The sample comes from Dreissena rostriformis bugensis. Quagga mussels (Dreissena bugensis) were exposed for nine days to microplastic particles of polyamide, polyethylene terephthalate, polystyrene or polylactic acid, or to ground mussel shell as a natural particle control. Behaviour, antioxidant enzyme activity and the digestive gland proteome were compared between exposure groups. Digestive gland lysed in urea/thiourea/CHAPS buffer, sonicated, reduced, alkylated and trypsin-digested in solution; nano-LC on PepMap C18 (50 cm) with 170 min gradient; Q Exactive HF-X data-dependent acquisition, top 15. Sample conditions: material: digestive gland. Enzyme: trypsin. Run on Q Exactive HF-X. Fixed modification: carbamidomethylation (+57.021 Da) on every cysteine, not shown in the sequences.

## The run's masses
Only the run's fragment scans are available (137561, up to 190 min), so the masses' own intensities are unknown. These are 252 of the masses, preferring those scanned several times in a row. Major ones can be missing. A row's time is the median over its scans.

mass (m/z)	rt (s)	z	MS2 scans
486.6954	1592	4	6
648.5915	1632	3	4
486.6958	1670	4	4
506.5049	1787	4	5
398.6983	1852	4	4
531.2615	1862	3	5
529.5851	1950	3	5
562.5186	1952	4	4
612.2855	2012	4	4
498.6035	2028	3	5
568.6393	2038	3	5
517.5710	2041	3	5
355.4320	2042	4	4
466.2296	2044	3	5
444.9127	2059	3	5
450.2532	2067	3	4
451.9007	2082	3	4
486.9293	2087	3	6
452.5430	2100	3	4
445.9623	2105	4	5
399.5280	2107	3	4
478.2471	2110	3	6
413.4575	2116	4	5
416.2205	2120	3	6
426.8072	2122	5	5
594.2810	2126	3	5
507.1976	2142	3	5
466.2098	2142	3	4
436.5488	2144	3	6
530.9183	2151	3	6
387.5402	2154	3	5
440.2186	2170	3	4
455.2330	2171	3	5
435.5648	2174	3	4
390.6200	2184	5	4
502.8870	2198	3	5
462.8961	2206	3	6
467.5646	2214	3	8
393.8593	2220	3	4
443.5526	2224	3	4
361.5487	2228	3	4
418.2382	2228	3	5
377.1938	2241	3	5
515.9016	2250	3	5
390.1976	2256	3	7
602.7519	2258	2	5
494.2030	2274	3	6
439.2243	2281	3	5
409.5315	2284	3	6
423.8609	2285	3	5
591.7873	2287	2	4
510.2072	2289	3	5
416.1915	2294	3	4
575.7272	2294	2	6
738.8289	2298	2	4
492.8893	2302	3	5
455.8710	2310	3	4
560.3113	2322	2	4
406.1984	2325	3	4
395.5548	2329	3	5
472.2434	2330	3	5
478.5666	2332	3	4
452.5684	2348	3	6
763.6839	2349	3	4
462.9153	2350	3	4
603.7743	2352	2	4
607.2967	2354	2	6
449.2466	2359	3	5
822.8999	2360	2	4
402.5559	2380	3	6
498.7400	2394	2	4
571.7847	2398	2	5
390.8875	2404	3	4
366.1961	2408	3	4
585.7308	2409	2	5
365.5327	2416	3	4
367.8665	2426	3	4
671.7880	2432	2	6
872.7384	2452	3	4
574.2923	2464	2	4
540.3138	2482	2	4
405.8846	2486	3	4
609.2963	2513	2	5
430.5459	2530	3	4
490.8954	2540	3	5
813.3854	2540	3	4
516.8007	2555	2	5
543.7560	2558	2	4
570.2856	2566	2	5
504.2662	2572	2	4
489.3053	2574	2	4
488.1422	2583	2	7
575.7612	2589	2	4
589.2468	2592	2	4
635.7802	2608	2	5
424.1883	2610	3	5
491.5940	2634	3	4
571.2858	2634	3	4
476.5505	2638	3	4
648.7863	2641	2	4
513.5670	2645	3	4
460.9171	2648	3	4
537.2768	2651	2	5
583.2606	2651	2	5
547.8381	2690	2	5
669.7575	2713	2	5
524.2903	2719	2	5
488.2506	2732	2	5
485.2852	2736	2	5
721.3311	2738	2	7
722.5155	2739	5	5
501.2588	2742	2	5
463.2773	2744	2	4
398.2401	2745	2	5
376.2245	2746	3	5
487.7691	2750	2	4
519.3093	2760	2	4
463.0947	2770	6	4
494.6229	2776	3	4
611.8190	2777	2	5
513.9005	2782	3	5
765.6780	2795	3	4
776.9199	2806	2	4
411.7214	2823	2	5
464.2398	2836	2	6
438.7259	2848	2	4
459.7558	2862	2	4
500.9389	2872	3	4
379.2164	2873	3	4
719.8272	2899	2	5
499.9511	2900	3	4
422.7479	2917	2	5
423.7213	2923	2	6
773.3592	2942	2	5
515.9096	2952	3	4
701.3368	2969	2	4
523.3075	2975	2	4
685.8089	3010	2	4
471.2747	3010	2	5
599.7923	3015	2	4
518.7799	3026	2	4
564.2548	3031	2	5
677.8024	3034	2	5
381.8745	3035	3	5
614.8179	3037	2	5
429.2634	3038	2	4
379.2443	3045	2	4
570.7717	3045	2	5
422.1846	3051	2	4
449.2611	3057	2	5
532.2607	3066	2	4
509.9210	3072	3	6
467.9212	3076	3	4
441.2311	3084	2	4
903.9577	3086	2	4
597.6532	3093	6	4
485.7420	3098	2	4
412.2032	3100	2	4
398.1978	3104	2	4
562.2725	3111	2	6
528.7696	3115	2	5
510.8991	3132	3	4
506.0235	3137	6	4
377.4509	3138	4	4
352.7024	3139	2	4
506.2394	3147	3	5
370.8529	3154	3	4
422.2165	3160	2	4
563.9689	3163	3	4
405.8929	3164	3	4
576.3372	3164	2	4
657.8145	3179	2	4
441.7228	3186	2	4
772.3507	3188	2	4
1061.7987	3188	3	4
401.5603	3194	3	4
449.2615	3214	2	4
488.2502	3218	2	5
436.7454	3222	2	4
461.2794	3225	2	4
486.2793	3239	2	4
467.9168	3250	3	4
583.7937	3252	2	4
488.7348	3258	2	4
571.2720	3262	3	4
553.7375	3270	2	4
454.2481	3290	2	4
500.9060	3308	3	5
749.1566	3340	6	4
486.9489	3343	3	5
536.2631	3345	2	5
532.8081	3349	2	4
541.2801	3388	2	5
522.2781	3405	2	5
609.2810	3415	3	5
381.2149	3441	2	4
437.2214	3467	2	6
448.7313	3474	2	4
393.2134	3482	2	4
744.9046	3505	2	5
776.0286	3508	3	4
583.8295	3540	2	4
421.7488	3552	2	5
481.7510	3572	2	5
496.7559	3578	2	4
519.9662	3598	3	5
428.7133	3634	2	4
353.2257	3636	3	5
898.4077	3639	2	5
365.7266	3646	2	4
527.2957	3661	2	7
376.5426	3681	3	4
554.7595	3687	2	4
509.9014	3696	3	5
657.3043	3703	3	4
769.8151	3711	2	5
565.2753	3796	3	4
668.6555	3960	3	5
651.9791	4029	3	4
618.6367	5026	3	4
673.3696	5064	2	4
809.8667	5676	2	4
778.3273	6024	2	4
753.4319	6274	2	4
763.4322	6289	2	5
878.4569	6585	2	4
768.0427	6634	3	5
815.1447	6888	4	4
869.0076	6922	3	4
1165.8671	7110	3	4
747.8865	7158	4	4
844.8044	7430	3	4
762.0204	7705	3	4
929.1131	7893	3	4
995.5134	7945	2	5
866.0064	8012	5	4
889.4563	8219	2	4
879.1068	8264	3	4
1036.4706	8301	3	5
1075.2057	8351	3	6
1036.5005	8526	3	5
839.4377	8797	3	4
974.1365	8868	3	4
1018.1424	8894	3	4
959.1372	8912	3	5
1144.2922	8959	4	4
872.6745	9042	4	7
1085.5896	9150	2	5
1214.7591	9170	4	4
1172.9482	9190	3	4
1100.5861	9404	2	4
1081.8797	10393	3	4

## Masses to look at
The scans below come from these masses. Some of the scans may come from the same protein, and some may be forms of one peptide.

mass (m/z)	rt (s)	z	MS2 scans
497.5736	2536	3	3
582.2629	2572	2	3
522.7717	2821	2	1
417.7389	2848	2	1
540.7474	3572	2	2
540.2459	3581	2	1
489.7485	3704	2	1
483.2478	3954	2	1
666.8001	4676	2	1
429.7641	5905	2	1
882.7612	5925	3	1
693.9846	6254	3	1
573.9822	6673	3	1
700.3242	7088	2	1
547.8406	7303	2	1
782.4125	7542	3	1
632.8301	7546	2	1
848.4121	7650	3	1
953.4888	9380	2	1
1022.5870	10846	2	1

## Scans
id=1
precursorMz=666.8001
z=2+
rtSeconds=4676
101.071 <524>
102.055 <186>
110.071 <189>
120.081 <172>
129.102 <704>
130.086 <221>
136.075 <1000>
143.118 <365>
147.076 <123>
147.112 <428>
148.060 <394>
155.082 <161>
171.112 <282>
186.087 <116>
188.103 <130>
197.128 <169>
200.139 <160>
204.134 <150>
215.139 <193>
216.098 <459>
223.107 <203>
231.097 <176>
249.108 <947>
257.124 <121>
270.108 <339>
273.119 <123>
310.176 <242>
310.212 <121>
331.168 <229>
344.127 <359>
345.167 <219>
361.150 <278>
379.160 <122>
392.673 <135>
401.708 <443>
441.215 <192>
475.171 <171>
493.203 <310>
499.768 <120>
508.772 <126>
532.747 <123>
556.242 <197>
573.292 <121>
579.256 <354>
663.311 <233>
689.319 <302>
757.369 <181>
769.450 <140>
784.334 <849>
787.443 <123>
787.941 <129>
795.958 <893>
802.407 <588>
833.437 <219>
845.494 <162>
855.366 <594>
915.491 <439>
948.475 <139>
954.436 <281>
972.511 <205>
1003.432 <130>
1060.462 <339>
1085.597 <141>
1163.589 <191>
Sequence: YSQVAPMDMYK, probability 99%
Fragment assignments:
  101.071 Imm-Q
  129.102 y_1-H2O
  130.086 y_1-NH3
  136.075 Imm-Y
  147.112 y_1
  223.107 a_2
  310.176 y_2
  344.127 internal PMD
  361.150 b_3-H2O
  379.160 b_3
  392.673 y_6^2+
  441.215 y_3
  532.747 y_9-H2O^2+
  556.242 y_4
  784.334 y_6
  855.366 y_7
  954.436 y_8

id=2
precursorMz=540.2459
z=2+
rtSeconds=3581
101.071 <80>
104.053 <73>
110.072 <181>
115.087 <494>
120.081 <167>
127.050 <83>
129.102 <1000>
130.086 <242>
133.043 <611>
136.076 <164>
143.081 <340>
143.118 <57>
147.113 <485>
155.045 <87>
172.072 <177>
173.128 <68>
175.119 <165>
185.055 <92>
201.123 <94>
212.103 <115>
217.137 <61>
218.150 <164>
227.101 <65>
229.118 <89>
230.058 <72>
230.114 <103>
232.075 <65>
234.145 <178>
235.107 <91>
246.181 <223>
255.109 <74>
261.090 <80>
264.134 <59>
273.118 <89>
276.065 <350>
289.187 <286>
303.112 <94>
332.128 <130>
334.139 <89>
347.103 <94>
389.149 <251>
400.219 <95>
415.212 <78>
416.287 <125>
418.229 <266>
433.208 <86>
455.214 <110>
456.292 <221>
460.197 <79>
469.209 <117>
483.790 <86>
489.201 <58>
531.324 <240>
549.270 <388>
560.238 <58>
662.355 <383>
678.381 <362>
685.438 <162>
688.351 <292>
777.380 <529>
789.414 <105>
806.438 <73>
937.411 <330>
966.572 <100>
Sequence: AACDLMEAAK, probability 99%
Fragment assignments:
  104.053 Imm-M
  115.087 a_2
  129.102 y_1-H2O
  130.086 y_1-NH3
  133.043 Imm-C(cam)
  143.081 b_2
  147.113 y_1
  201.123 y_2-NH3
  218.150 y_2
  289.187 y_3
  303.112 b_3
  332.128 internal MEA
  347.103 internal ACD
  389.149 internal CDL
  400.219 y_4-H2O
  418.229 y_4
  469.209 y_8^2+
  489.201 internal DLME
  549.270 y_5
  662.355 y_6
  777.380 y_7
  937.411 y_8

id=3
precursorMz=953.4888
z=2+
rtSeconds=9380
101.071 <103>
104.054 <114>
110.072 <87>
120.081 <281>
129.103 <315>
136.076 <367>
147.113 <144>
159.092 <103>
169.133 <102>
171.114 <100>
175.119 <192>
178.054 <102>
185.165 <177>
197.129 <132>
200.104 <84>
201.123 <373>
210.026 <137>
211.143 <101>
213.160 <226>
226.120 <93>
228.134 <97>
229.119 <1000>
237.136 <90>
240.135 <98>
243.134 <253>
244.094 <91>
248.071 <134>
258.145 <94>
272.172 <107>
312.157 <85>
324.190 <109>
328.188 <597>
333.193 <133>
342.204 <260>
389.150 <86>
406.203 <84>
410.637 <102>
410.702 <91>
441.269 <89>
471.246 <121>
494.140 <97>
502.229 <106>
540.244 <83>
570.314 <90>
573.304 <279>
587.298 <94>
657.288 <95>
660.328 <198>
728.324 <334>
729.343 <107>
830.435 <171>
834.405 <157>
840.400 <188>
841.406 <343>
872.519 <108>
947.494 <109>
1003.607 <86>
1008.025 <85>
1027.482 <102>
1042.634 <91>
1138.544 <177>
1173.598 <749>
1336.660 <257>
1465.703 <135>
Sequence: VEVLEYPELGMEAIWK, probability 99%
Fragment assignments:
  104.054 Imm-M
  129.103 y_1-H2O
  136.076 Imm-Y
  147.113 y_1
  159.092 Imm-W
  171.114 internal LG
  185.165 internal VL-CO
  201.123 a_2
  213.160 internal VL
  229.119 b_2
  243.134 internal LE
  324.190 internal EVL-H2O
  328.188 b_3
  333.193 y_2
  342.204 internal EVL
  389.150 internal GMEA
  441.269 b_4
  471.246 internal EVLE
  570.314 b_5
  587.298 y_10^2+
  657.288 internal PELGME
  660.328 y_11-NH3^2+
  830.435 b_7
  947.494 y_8
  1173.598 y_10
  1336.660 y_11
  1465.703 y_12

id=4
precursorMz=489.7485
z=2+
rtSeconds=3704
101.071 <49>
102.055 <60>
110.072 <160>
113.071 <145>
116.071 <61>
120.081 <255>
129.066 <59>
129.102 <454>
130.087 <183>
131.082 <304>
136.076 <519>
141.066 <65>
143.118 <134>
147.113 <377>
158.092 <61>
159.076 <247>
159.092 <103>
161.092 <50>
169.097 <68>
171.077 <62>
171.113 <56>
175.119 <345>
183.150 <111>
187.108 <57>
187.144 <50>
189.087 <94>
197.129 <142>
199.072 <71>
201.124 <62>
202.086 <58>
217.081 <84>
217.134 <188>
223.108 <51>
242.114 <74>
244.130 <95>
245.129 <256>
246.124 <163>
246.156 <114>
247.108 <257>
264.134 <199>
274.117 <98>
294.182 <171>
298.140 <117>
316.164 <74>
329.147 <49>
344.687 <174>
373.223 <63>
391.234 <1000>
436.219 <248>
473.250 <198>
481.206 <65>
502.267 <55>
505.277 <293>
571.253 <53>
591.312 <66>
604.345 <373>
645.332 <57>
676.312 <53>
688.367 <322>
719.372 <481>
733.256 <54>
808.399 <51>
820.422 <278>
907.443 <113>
Sequence: ASTDVNPFK, probability 99%
Fragment assignments:
  120.081 Imm-F
  129.102 y_1-H2O
  130.087 y_1-NH3
  131.082 a_2
  141.066 b_2-H2O
  147.113 y_1
  159.076 b_2
  161.092 internal ST-CO
  171.077 internal ST-H2O
  189.087 internal ST
  199.072 internal TD-H2O
  217.081 internal TD
  217.134 internal PF-CO
  242.114 b_3-H2O
  245.129 internal PF
  294.182 y_2
  329.147 internal DVN
  373.223 y_3-H2O
  391.234 y_3
  505.277 y_4
  604.345 y_5
  719.372 y_6
  820.422 y_7

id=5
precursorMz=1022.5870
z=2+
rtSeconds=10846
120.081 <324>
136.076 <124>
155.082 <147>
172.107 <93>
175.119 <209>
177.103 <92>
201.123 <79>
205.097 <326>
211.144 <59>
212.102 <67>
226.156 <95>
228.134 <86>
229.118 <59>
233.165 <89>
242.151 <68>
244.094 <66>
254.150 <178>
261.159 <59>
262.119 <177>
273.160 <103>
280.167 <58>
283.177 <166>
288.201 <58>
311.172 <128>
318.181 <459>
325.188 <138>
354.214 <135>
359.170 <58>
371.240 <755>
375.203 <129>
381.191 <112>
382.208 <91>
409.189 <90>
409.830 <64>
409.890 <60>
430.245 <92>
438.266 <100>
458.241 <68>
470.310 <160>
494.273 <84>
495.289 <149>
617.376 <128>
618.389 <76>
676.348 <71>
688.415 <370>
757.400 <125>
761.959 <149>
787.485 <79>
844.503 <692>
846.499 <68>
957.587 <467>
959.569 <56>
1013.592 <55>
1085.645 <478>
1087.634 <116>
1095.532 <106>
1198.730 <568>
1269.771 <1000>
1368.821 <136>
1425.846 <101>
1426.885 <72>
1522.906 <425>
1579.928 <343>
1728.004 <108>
Sequence: GFLFGPGVALQLGVAFVPVR, probability 99%
Fragment assignments:
  120.081 Imm-F
  155.082 internal GP
  175.119 y_1
  177.103 a_2
  205.097 b_2
  212.102 internal GPG
  228.134 internal GVA
  233.165 internal FL-CO
  242.151 internal LQ
  254.150 internal PGV
  261.159 internal FL
  311.172 internal GPGV
  318.181 b_3
  325.188 internal PGVA
  354.214 y_3-NH3
  359.170 internal FGPG
  371.240 y_3
  375.203 internal GVAF
  470.310 y_4
  617.376 y_5
  676.348 b_7
  688.415 y_6
  757.400 b_8-H2O
  761.959 y_15^2+
  787.485 y_7
  844.503 y_8
  957.587 y_9
  1013.592 parent-H2O^2+
  1085.645 y_10
  1198.730 y_11
  1269.771 y_12
  1368.821 y_13
  1425.846 y_14
  1522.906 y_15
  1579.928 y_16

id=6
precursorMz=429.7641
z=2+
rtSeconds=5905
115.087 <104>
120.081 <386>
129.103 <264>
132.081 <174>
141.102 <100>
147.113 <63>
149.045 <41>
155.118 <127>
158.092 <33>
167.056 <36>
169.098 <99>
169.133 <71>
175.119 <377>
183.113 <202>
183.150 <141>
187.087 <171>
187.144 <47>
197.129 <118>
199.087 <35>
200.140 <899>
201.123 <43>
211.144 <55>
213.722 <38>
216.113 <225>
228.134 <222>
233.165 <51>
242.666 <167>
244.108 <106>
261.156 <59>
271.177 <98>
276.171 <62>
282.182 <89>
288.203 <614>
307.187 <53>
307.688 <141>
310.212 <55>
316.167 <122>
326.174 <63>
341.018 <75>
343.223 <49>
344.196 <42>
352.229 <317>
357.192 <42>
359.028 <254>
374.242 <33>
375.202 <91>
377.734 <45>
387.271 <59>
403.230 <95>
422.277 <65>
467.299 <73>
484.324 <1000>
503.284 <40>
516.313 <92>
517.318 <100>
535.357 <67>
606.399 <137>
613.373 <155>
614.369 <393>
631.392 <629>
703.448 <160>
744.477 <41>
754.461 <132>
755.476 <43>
Sequence: NLFPVLR, probability 99%
Fragment assignments:
  120.081 Imm-F
  158.092 y_1-NH3
  169.133 internal PV-CO
  175.119 y_1
  197.129 internal PV
  200.140 a_2
  228.134 b_2
  242.666 y_4^2+
  271.177 y_2-NH3
  288.203 y_2
  307.688 y_5-NH3^2+
  310.212 internal PVL
  344.196 internal FPV
  357.192 b_3-H2O
  375.202 b_3
  387.271 y_3
  467.299 y_4-NH3
  484.324 y_4
  614.369 y_5-NH3
  631.392 y_5
  744.477 y_6

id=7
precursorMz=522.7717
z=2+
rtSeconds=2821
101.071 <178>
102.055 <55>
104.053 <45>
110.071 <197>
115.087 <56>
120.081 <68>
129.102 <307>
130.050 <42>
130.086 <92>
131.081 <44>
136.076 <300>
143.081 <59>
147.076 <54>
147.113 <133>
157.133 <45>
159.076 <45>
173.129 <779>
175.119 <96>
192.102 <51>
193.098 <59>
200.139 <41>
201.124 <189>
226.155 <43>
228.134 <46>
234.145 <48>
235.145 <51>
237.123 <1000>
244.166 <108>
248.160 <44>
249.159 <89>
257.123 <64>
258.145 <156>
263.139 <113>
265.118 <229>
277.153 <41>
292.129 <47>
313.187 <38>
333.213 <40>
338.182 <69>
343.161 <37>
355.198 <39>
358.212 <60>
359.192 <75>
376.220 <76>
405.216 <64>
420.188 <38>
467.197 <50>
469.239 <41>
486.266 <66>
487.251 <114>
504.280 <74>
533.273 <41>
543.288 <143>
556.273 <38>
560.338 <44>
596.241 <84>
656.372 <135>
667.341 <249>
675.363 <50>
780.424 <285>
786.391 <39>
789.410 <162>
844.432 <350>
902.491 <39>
Sequence: TYLYQQTK, probability 99%
Fragment assignments:
  101.071 Imm-Q
  129.102 y_1-H2O
  130.086 y_1-NH3
  136.076 Imm-Y
  147.113 y_1
  237.123 a_2
  248.160 y_2
  265.118 b_2
  358.212 y_3-H2O
  359.192 y_3-NH3
  376.220 y_3
  405.216 internal LYQ
  420.188 internal YQQ
  486.266 y_4-H2O
  487.251 y_4-NH3
  504.280 y_4
  533.273 internal LYQQ
  667.341 y_5
  780.424 y_6

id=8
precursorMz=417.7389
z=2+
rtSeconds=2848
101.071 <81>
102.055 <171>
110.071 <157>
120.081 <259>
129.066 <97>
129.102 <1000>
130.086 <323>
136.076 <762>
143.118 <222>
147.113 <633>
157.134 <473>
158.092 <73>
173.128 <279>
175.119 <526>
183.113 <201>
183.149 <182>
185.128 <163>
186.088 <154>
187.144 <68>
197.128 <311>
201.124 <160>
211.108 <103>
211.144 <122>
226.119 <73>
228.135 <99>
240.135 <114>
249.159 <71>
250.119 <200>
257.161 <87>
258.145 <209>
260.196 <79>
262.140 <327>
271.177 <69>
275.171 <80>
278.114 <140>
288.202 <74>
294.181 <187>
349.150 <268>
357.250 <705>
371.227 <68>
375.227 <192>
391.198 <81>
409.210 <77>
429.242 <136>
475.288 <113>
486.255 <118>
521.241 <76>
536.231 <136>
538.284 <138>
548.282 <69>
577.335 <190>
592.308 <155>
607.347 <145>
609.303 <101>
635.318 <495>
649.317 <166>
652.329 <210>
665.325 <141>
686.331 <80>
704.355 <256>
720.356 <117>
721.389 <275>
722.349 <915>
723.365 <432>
Sequence: LNSYPIK, probability 98%
Fragment assignments:
  129.102 y_1-H2O
  130.086 y_1-NH3
  136.076 Imm-Y
  147.113 y_1
  211.108 b_2-NH3
  228.135 b_2
  260.196 y_2
  357.250 y_3
  607.347 y_5
  704.355 y_6-NH3
  721.389 y_6

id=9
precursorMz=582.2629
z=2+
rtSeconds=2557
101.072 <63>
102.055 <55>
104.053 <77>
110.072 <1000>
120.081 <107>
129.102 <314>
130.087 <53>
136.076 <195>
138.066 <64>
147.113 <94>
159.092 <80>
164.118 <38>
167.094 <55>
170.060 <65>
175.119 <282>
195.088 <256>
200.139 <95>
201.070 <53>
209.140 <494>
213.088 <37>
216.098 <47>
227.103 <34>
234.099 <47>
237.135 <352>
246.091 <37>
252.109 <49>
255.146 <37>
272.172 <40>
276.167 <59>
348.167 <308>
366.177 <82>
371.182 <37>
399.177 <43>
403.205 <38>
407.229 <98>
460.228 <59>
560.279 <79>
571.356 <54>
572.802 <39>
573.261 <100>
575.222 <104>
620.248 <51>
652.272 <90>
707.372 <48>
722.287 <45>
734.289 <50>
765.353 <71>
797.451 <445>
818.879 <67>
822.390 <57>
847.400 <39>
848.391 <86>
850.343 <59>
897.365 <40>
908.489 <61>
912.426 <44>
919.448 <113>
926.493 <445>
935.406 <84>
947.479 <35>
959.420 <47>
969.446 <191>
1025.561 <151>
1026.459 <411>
Sequence: HNFM(+15.99)VQSER, probability 90%
Fragment assignments:
  101.072 Imm-Q
  102.055 Imm-E
  104.053 Imm-M
  110.072 Imm-H
  120.081 Imm-F
  175.119 y_1
  234.099 b_2-H2O
  252.109 b_2
  371.182 a_3
  399.177 b_3
  573.261 parent-H2O^2+
  765.353 y_6
  912.426 y_7
  1026.459 y_8

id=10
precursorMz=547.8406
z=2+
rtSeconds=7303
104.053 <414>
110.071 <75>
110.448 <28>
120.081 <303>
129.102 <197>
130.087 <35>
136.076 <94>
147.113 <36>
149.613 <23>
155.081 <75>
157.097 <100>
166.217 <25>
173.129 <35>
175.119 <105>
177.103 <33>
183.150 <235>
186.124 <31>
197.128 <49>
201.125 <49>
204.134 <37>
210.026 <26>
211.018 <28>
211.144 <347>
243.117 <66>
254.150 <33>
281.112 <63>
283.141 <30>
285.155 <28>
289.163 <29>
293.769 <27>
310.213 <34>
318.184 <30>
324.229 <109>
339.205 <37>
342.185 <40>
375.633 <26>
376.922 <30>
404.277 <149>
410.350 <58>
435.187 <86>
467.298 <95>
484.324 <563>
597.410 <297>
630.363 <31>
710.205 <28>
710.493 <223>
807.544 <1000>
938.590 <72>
Sequence: GVMPLLPVIR, probability 99%
Fragment assignments:
  104.053 Imm-M
  129.102 a_2
  157.097 b_2
  175.119 y_1
  183.150 internal PL-CO
  197.128 internal PV
  211.144 internal PL
  310.213 internal LPV
  324.229 internal PLL
  342.185 internal MPL
  404.277 y_7^2+
  467.298 y_4-NH3
  484.324 y_4
  597.410 y_5
  710.493 y_6
  807.544 y_7
  938.590 y_8

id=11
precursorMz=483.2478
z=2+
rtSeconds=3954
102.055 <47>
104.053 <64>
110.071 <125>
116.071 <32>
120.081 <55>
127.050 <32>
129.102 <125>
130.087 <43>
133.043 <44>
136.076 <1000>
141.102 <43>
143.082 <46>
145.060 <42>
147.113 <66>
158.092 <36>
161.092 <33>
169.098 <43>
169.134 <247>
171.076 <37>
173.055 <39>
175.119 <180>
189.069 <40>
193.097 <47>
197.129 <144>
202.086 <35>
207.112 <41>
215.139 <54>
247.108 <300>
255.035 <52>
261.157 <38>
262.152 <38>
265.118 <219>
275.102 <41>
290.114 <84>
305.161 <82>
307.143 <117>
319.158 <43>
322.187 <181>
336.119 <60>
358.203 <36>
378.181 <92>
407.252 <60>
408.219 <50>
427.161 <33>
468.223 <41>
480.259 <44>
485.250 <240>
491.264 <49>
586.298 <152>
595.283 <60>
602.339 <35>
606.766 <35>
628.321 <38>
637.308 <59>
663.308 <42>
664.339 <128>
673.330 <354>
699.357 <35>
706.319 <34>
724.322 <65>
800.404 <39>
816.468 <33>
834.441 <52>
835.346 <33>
Sequence: MGIGAQFGGK, probability 90%
Fragment assignments:
  104.053 Imm-M
  120.081 Imm-F
  129.102 y_1-H2O
  130.087 y_1-NH3
  147.113 y_1
  189.069 b_2
  261.157 y_3
  408.219 y_4
  664.339 y_7
  834.441 y_9

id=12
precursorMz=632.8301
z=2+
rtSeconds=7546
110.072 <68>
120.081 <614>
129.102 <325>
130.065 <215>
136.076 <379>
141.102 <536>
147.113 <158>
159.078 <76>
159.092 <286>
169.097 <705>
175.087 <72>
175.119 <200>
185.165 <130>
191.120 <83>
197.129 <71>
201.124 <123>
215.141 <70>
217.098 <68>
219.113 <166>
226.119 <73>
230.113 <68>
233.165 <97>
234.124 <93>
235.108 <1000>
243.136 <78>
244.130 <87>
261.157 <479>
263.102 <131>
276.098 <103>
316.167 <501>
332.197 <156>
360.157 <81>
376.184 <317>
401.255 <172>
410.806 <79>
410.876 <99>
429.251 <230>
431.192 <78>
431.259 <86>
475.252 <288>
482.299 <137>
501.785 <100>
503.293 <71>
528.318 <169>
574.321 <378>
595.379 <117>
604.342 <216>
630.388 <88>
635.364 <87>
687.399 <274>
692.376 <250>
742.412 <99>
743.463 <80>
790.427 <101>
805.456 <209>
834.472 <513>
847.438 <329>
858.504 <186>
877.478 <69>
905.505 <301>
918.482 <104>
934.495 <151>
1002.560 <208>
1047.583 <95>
Sequence: DFPAFIVVDNK, probability 99%
Fragment assignments:
  120.081 Imm-F
  129.102 y_1-H2O
  147.113 y_1
  235.108 a_2
  244.130 y_2-NH3
  261.157 y_2
  263.102 b_2
  316.167 internal FPA
  332.197 internal AFI
  360.157 b_3
  376.184 y_3
  429.251 internal PAFI
  431.192 b_4
  475.252 y_4
  501.785 y_9^2+
  528.318 internal PAFIV
  574.321 y_5
  687.399 y_6
  790.427 b_7
  834.472 y_7
  905.505 y_8
  1002.560 y_9

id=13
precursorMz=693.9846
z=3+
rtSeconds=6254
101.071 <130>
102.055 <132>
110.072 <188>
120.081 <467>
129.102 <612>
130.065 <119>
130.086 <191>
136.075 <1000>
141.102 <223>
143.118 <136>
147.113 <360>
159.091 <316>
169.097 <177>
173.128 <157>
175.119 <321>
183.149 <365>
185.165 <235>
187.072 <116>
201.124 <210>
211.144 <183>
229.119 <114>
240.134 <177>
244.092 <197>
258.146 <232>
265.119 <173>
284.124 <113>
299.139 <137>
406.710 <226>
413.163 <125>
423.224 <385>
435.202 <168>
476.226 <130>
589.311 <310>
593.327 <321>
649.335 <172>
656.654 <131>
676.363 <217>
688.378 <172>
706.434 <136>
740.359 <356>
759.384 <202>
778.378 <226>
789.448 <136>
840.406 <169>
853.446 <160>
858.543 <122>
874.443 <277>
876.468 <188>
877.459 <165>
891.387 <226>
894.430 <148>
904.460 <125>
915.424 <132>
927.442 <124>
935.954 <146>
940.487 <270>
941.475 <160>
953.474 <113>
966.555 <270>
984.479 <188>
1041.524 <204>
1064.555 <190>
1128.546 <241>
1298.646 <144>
Sequence: YYGGNEYIDQVETLCQK, probability 85%
Fragment assignments:
  101.071 Imm-Q
  102.055 Imm-E
  129.102 y_1-H2O
  130.086 y_1-NH3
  136.075 Imm-Y
  147.113 y_1
  258.146 y_2-NH3
  299.139 a_2
  435.202 y_3
  649.335 y_5
  778.378 y_6

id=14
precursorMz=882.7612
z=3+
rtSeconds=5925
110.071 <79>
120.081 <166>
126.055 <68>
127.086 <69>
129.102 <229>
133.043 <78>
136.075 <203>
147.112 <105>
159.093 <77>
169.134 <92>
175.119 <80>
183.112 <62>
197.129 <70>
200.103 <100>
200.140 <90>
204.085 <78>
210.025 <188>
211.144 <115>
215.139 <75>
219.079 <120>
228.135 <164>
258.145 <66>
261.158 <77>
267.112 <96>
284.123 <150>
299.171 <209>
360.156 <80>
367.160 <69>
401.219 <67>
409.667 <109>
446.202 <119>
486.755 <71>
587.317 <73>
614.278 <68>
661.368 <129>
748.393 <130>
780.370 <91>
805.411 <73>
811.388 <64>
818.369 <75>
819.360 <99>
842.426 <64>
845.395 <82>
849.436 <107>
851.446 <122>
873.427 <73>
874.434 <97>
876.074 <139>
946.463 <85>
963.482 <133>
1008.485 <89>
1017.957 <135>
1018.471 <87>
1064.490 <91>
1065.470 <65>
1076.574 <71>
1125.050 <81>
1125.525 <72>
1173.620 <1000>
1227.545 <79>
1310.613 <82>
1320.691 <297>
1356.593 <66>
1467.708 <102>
Sequence: LPGETISVEYSLEYGKDSCEIQK as its M+1 isotope, probability 90%
Fragment assignments:
  129.102 y_1-H2O
  133.043 Imm-C(cam)
  136.075 Imm-Y
  147.112 y_1
  211.144 b_2
  258.145 y_2-NH3
  614.278 y_10^2+
  1017.957 y_17^2+
  1064.490 y_9
  1227.545 y_10
  1356.593 y_11

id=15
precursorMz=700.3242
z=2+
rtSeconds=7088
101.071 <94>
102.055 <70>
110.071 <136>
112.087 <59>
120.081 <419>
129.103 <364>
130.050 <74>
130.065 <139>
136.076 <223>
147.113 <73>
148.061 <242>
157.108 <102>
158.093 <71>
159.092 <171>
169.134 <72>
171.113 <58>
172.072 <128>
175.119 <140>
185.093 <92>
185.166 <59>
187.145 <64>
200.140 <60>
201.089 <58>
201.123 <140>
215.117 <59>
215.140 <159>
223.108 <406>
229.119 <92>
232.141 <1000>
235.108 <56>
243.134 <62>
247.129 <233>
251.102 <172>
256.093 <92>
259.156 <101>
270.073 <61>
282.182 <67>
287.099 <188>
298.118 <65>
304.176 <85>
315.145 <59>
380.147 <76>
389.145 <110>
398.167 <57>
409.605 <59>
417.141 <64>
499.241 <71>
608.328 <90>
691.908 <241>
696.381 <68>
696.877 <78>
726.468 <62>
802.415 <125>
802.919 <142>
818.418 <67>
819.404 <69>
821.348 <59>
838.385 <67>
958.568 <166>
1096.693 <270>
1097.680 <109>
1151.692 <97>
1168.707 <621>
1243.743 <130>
Sequence: GNDFFKEWQVE as its M+1 isotope, probability 99%
Fragment assignments:
  101.071 Imm-Q
  102.055 Imm-E
  120.081 Imm-F
  130.050 y_1-H2O
  148.061 y_1
  159.092 Imm-W
  172.072 b_2
  229.119 y_2-H2O
  247.129 y_2
  270.073 b_3-NH3
  287.099 b_3
  417.141 b_4-NH3
  821.348 b_7-NH3

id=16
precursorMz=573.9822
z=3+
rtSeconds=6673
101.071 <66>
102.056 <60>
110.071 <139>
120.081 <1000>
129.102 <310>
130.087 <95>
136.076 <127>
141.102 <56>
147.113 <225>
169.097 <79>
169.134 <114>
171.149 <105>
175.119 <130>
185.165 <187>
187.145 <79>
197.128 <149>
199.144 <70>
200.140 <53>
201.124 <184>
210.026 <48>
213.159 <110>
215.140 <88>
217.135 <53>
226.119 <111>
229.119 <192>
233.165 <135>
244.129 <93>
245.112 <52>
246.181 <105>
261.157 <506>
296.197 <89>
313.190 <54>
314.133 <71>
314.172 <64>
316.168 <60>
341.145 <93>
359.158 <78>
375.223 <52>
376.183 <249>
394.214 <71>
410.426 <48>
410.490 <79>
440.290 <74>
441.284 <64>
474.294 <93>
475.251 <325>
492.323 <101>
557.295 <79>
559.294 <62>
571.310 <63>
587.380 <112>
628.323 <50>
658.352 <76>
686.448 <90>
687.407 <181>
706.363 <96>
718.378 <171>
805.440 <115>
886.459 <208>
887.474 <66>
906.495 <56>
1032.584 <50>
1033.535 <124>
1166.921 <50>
Relative to scan 12, this peptide measures about 455.28 Da heavier. Shared peaks include scan 12's y_1, y_2, y_3, y_4 and y_6. Shifted by that mass: that scan's b_2 to 718.378 (b_6 here), b_4 to 886.459 (b_8 here).
Sequence: VEVKDFPAFIVVDNK, probability 99%
Fragment assignments:
  102.056 Imm-E
  120.081 Imm-F
  129.102 y_1-H2O
  130.087 y_1-NH3
  141.102 internal PA-CO
  147.113 y_1
  169.097 internal PA
  171.149 internal VV-CO
  185.165 internal IV-CO
  199.144 internal VV
  201.124 a_2
  213.159 internal IV
  229.119 b_2
  244.129 y_2-NH3
  261.157 y_2
  314.172 internal VVD
  316.168 internal FPA
  359.158 y_3-NH3
  376.183 y_3
  475.251 y_4
  557.295 y_5-NH3
  571.310 b_5
  687.407 y_6
  718.378 b_6
  886.459 b_8
  1033.535 b_9

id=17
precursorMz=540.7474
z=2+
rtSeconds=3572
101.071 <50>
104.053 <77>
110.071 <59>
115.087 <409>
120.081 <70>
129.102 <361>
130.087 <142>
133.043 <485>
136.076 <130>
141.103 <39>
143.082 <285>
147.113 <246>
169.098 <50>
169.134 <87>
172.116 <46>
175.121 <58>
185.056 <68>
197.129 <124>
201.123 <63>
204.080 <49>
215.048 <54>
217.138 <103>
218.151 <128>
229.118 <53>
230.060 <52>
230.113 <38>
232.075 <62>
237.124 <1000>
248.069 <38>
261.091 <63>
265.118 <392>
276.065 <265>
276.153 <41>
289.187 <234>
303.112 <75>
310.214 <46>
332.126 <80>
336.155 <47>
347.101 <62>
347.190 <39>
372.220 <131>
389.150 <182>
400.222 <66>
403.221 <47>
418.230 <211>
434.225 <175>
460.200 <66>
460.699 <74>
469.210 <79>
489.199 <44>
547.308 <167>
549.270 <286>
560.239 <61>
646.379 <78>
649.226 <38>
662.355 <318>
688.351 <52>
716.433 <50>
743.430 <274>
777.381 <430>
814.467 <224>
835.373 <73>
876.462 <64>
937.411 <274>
Sequence: AACDLMEAAK as its M+1 isotope, probability 99%
Fragment assignments:
  104.053 Imm-M
  115.087 a_2
  129.102 y_1-H2O
  130.087 y_1-NH3
  133.043 Imm-C(cam)
  143.082 b_2
  147.113 y_1
  201.123 y_2-NH3
  218.151 y_2
  289.187 y_3
  303.112 b_3
  332.126 internal MEA
  347.101 internal ACD
  389.150 internal CDL
  400.222 y_4-H2O
  418.230 y_4
  460.200 y_8-H2O^2+
  460.699 y_8-NH3^2+
  469.210 y_8^2+
  489.199 internal DLME
  549.270 y_5
  662.355 y_6
  777.381 y_7
  937.411 y_8

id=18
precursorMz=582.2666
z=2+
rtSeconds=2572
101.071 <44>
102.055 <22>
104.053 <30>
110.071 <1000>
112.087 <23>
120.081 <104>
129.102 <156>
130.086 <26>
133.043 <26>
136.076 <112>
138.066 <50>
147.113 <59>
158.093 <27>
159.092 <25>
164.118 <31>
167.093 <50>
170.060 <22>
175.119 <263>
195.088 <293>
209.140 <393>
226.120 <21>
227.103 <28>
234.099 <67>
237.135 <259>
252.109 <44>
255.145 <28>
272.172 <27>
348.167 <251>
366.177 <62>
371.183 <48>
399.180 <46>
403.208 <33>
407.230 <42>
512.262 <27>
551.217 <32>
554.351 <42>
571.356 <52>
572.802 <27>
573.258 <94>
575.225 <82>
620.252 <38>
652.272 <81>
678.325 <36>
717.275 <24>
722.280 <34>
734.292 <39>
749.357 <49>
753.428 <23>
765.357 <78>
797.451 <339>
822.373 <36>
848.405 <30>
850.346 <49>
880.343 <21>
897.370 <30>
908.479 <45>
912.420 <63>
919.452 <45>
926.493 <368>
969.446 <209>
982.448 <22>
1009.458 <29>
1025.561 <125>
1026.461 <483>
The same precursor as scan 9 and at about the same time. Shared peaks include that scan's b_2, b_3, y_1, y_6, y_7 and y_8.
Sequence: HNFM(+15.99)VQSER, probability 98%
Fragment assignments:
  101.071 Imm-Q
  102.055 Imm-E
  104.053 Imm-M
  110.071 Imm-H
  112.087 Imm-R-NH3
  120.081 Imm-F
  158.093 y_1-NH3
  175.119 y_1
  234.099 b_2-H2O
  252.109 b_2
  371.183 a_3
  399.180 b_3
  573.258 parent-H2O^2+
  765.357 y_6
  912.420 y_7
  1009.458 y_8-NH3
  1026.461 y_8

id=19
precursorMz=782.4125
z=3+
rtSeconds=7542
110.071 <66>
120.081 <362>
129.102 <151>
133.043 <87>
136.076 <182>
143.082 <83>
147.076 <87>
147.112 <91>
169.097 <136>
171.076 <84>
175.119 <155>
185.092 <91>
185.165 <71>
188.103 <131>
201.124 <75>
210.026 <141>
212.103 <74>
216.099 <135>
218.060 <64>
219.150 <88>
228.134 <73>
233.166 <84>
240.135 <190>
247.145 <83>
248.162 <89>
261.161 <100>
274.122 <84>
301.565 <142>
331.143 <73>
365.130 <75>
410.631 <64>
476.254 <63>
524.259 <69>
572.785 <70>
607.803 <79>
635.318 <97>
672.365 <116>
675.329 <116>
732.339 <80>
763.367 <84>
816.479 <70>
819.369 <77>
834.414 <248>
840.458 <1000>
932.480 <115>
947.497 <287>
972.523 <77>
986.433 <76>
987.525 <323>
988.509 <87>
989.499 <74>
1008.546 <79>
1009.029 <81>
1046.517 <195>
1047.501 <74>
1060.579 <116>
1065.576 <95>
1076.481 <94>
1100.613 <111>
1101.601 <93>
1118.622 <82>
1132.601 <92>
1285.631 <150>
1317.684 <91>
Sequence: HGGFYLGSIGGPAAILAQNCITK, probability 90%
Fragment assignments:
  110.071 Imm-H
  120.081 Imm-F
  129.102 y_1-H2O
  133.043 Imm-C(cam)
  136.076 Imm-Y
  147.112 y_1
  212.103 internal GGP
  228.134 internal IGG
  240.135 internal PAA
  248.162 y_2
  607.803 b_13^2+
  635.318 y_5
  675.329 b_6
  732.339 b_7
  763.367 y_6
  819.369 b_8
  834.414 y_7
  932.480 b_9
  947.497 y_8
  989.499 b_10
  1046.517 b_11
  1060.579 y_9
  1285.631 b_14

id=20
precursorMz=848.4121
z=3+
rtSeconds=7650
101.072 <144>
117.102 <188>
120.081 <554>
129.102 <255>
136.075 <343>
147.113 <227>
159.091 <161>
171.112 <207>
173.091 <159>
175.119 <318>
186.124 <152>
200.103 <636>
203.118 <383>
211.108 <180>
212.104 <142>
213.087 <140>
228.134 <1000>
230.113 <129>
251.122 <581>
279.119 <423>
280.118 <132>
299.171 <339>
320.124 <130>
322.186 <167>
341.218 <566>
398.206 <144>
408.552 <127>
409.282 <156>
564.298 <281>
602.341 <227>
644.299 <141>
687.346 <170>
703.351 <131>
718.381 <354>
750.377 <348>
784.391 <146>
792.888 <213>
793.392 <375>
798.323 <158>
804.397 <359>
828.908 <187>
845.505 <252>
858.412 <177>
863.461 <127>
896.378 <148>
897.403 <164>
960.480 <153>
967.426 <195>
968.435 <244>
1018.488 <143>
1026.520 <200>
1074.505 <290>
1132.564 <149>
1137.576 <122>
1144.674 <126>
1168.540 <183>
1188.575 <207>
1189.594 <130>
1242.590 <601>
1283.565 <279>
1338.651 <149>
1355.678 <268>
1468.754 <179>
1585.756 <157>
Sequence: unassigned

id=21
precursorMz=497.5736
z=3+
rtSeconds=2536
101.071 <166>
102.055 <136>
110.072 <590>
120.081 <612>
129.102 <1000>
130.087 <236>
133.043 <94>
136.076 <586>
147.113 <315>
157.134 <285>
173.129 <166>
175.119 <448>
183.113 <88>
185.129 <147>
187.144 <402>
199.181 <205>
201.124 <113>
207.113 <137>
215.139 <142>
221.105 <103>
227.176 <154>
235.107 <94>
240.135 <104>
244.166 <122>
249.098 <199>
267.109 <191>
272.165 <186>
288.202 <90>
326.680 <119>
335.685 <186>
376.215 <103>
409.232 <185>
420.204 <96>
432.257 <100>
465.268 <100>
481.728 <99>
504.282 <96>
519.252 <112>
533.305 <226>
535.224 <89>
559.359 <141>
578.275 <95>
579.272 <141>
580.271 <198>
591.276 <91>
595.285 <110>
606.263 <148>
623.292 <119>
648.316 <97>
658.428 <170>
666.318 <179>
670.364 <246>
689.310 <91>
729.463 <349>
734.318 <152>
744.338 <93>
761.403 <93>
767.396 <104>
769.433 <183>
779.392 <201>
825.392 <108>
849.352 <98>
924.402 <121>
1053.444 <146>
Sequence: IAGASEHLQNCYK, probability 99%
Fragment assignments:
  101.071 Imm-Q
  102.055 Imm-E
  110.072 Imm-H
  129.102 y_1-H2O
  130.087 y_1-NH3
  133.043 Imm-C(cam)
  136.076 Imm-Y
  147.113 y_1
  157.134 a_2
  185.129 b_2
  481.728 y_7^2+
  591.276 b_11^2+
  648.316 b_7-H2O
  666.318 b_7
  689.310 y_12^2+
  761.403 b_8-H2O
  779.392 b_8
  825.392 y_6

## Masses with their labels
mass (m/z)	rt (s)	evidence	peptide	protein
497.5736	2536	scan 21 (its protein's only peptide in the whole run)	IAGASEHLQNCYK	DUF7789 domain-containing protein (A0A9D4EC86) (rests on one peptide)
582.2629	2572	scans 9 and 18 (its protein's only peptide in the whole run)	HNFM(+15.99)VQSER	Uncharacterized protein (A0A9D4FRZ9) (rests on one peptide)
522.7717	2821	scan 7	TYLYQQTK	fumarate hydratase (A0A9D4BMM3)
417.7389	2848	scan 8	LNSYPIK	fumarate hydratase (A0A9D4BMM3)
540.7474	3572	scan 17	AACDLMEAAK as its M+1 isotope	Adenine phosphoribosyltransferase (A0A9D4IJR2)
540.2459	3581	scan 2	AACDLMEAAK	Adenine phosphoribosyltransferase (A0A9D4IJR2)
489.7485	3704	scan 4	ASTDVNPFK	fumarate hydratase (A0A9D4BMM3)
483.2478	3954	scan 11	MGIGAQFGGK	fumarate hydratase (A0A9D4BMM3)
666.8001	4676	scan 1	YSQVAPMDMYK	fumarate hydratase (A0A9D4BMM3)
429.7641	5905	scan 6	NLFPVLR	Adenine phosphoribosyltransferase (A0A9D4IJR2)
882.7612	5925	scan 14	LPGETISVEYSLEYGKDSCEIQK as its M+1 isotope	Adenine phosphoribosyltransferase (A0A9D4IJR2)
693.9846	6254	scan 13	YYGGNEYIDQVETLCQK	Serine hydroxymethyltransferase (A0A9D4JZN4)
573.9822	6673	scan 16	VEVKDFPAFIVVDNK	fumarate hydratase (A0A9D4BMM3)
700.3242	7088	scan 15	GNDFFKEWQVE as its M+1 isotope	fumarate hydratase (A0A9D4BMM3)
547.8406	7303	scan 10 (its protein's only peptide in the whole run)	GVMPLLPVIR	Uncharacterized protein (A0A9D4HC31) (rests on one peptide)
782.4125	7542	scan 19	HGGFYLGSIGGPAAILAQNCITK	fumarate hydratase (A0A9D4BMM3)
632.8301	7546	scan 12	DFPAFIVVDNK	fumarate hydratase (A0A9D4BMM3)
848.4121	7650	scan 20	no label	-
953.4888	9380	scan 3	VEVLEYPELGMEAIWK	fumarate hydratase (A0A9D4BMM3)
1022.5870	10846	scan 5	GFLFGPGVALQLGVAFVPVR	Adenine phosphoribosyltransferase (A0A9D4IJR2)

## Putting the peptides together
- Scans 1, 3, 4, 7, 8, 11, 12, 15, 16 and 19: 10 peptides of fumarate hydratase (DPMN_075402, A0A9D4BMM3, Dreissena polymorpha). These scans cover residues 28-36, 176-186, 223-230, 313-322, 404-410 and 507-571 of its 571 residues.
- Scans 2, 5, 6, 14 and 17: 4 peptides of Adenine phosphoribosyltransferase (DPMN_176560, A0A9D4IJR2, Dreissena polymorpha). These scans cover residues 30-36, 69-88, 93-115 and 139-148 of its 178 residues.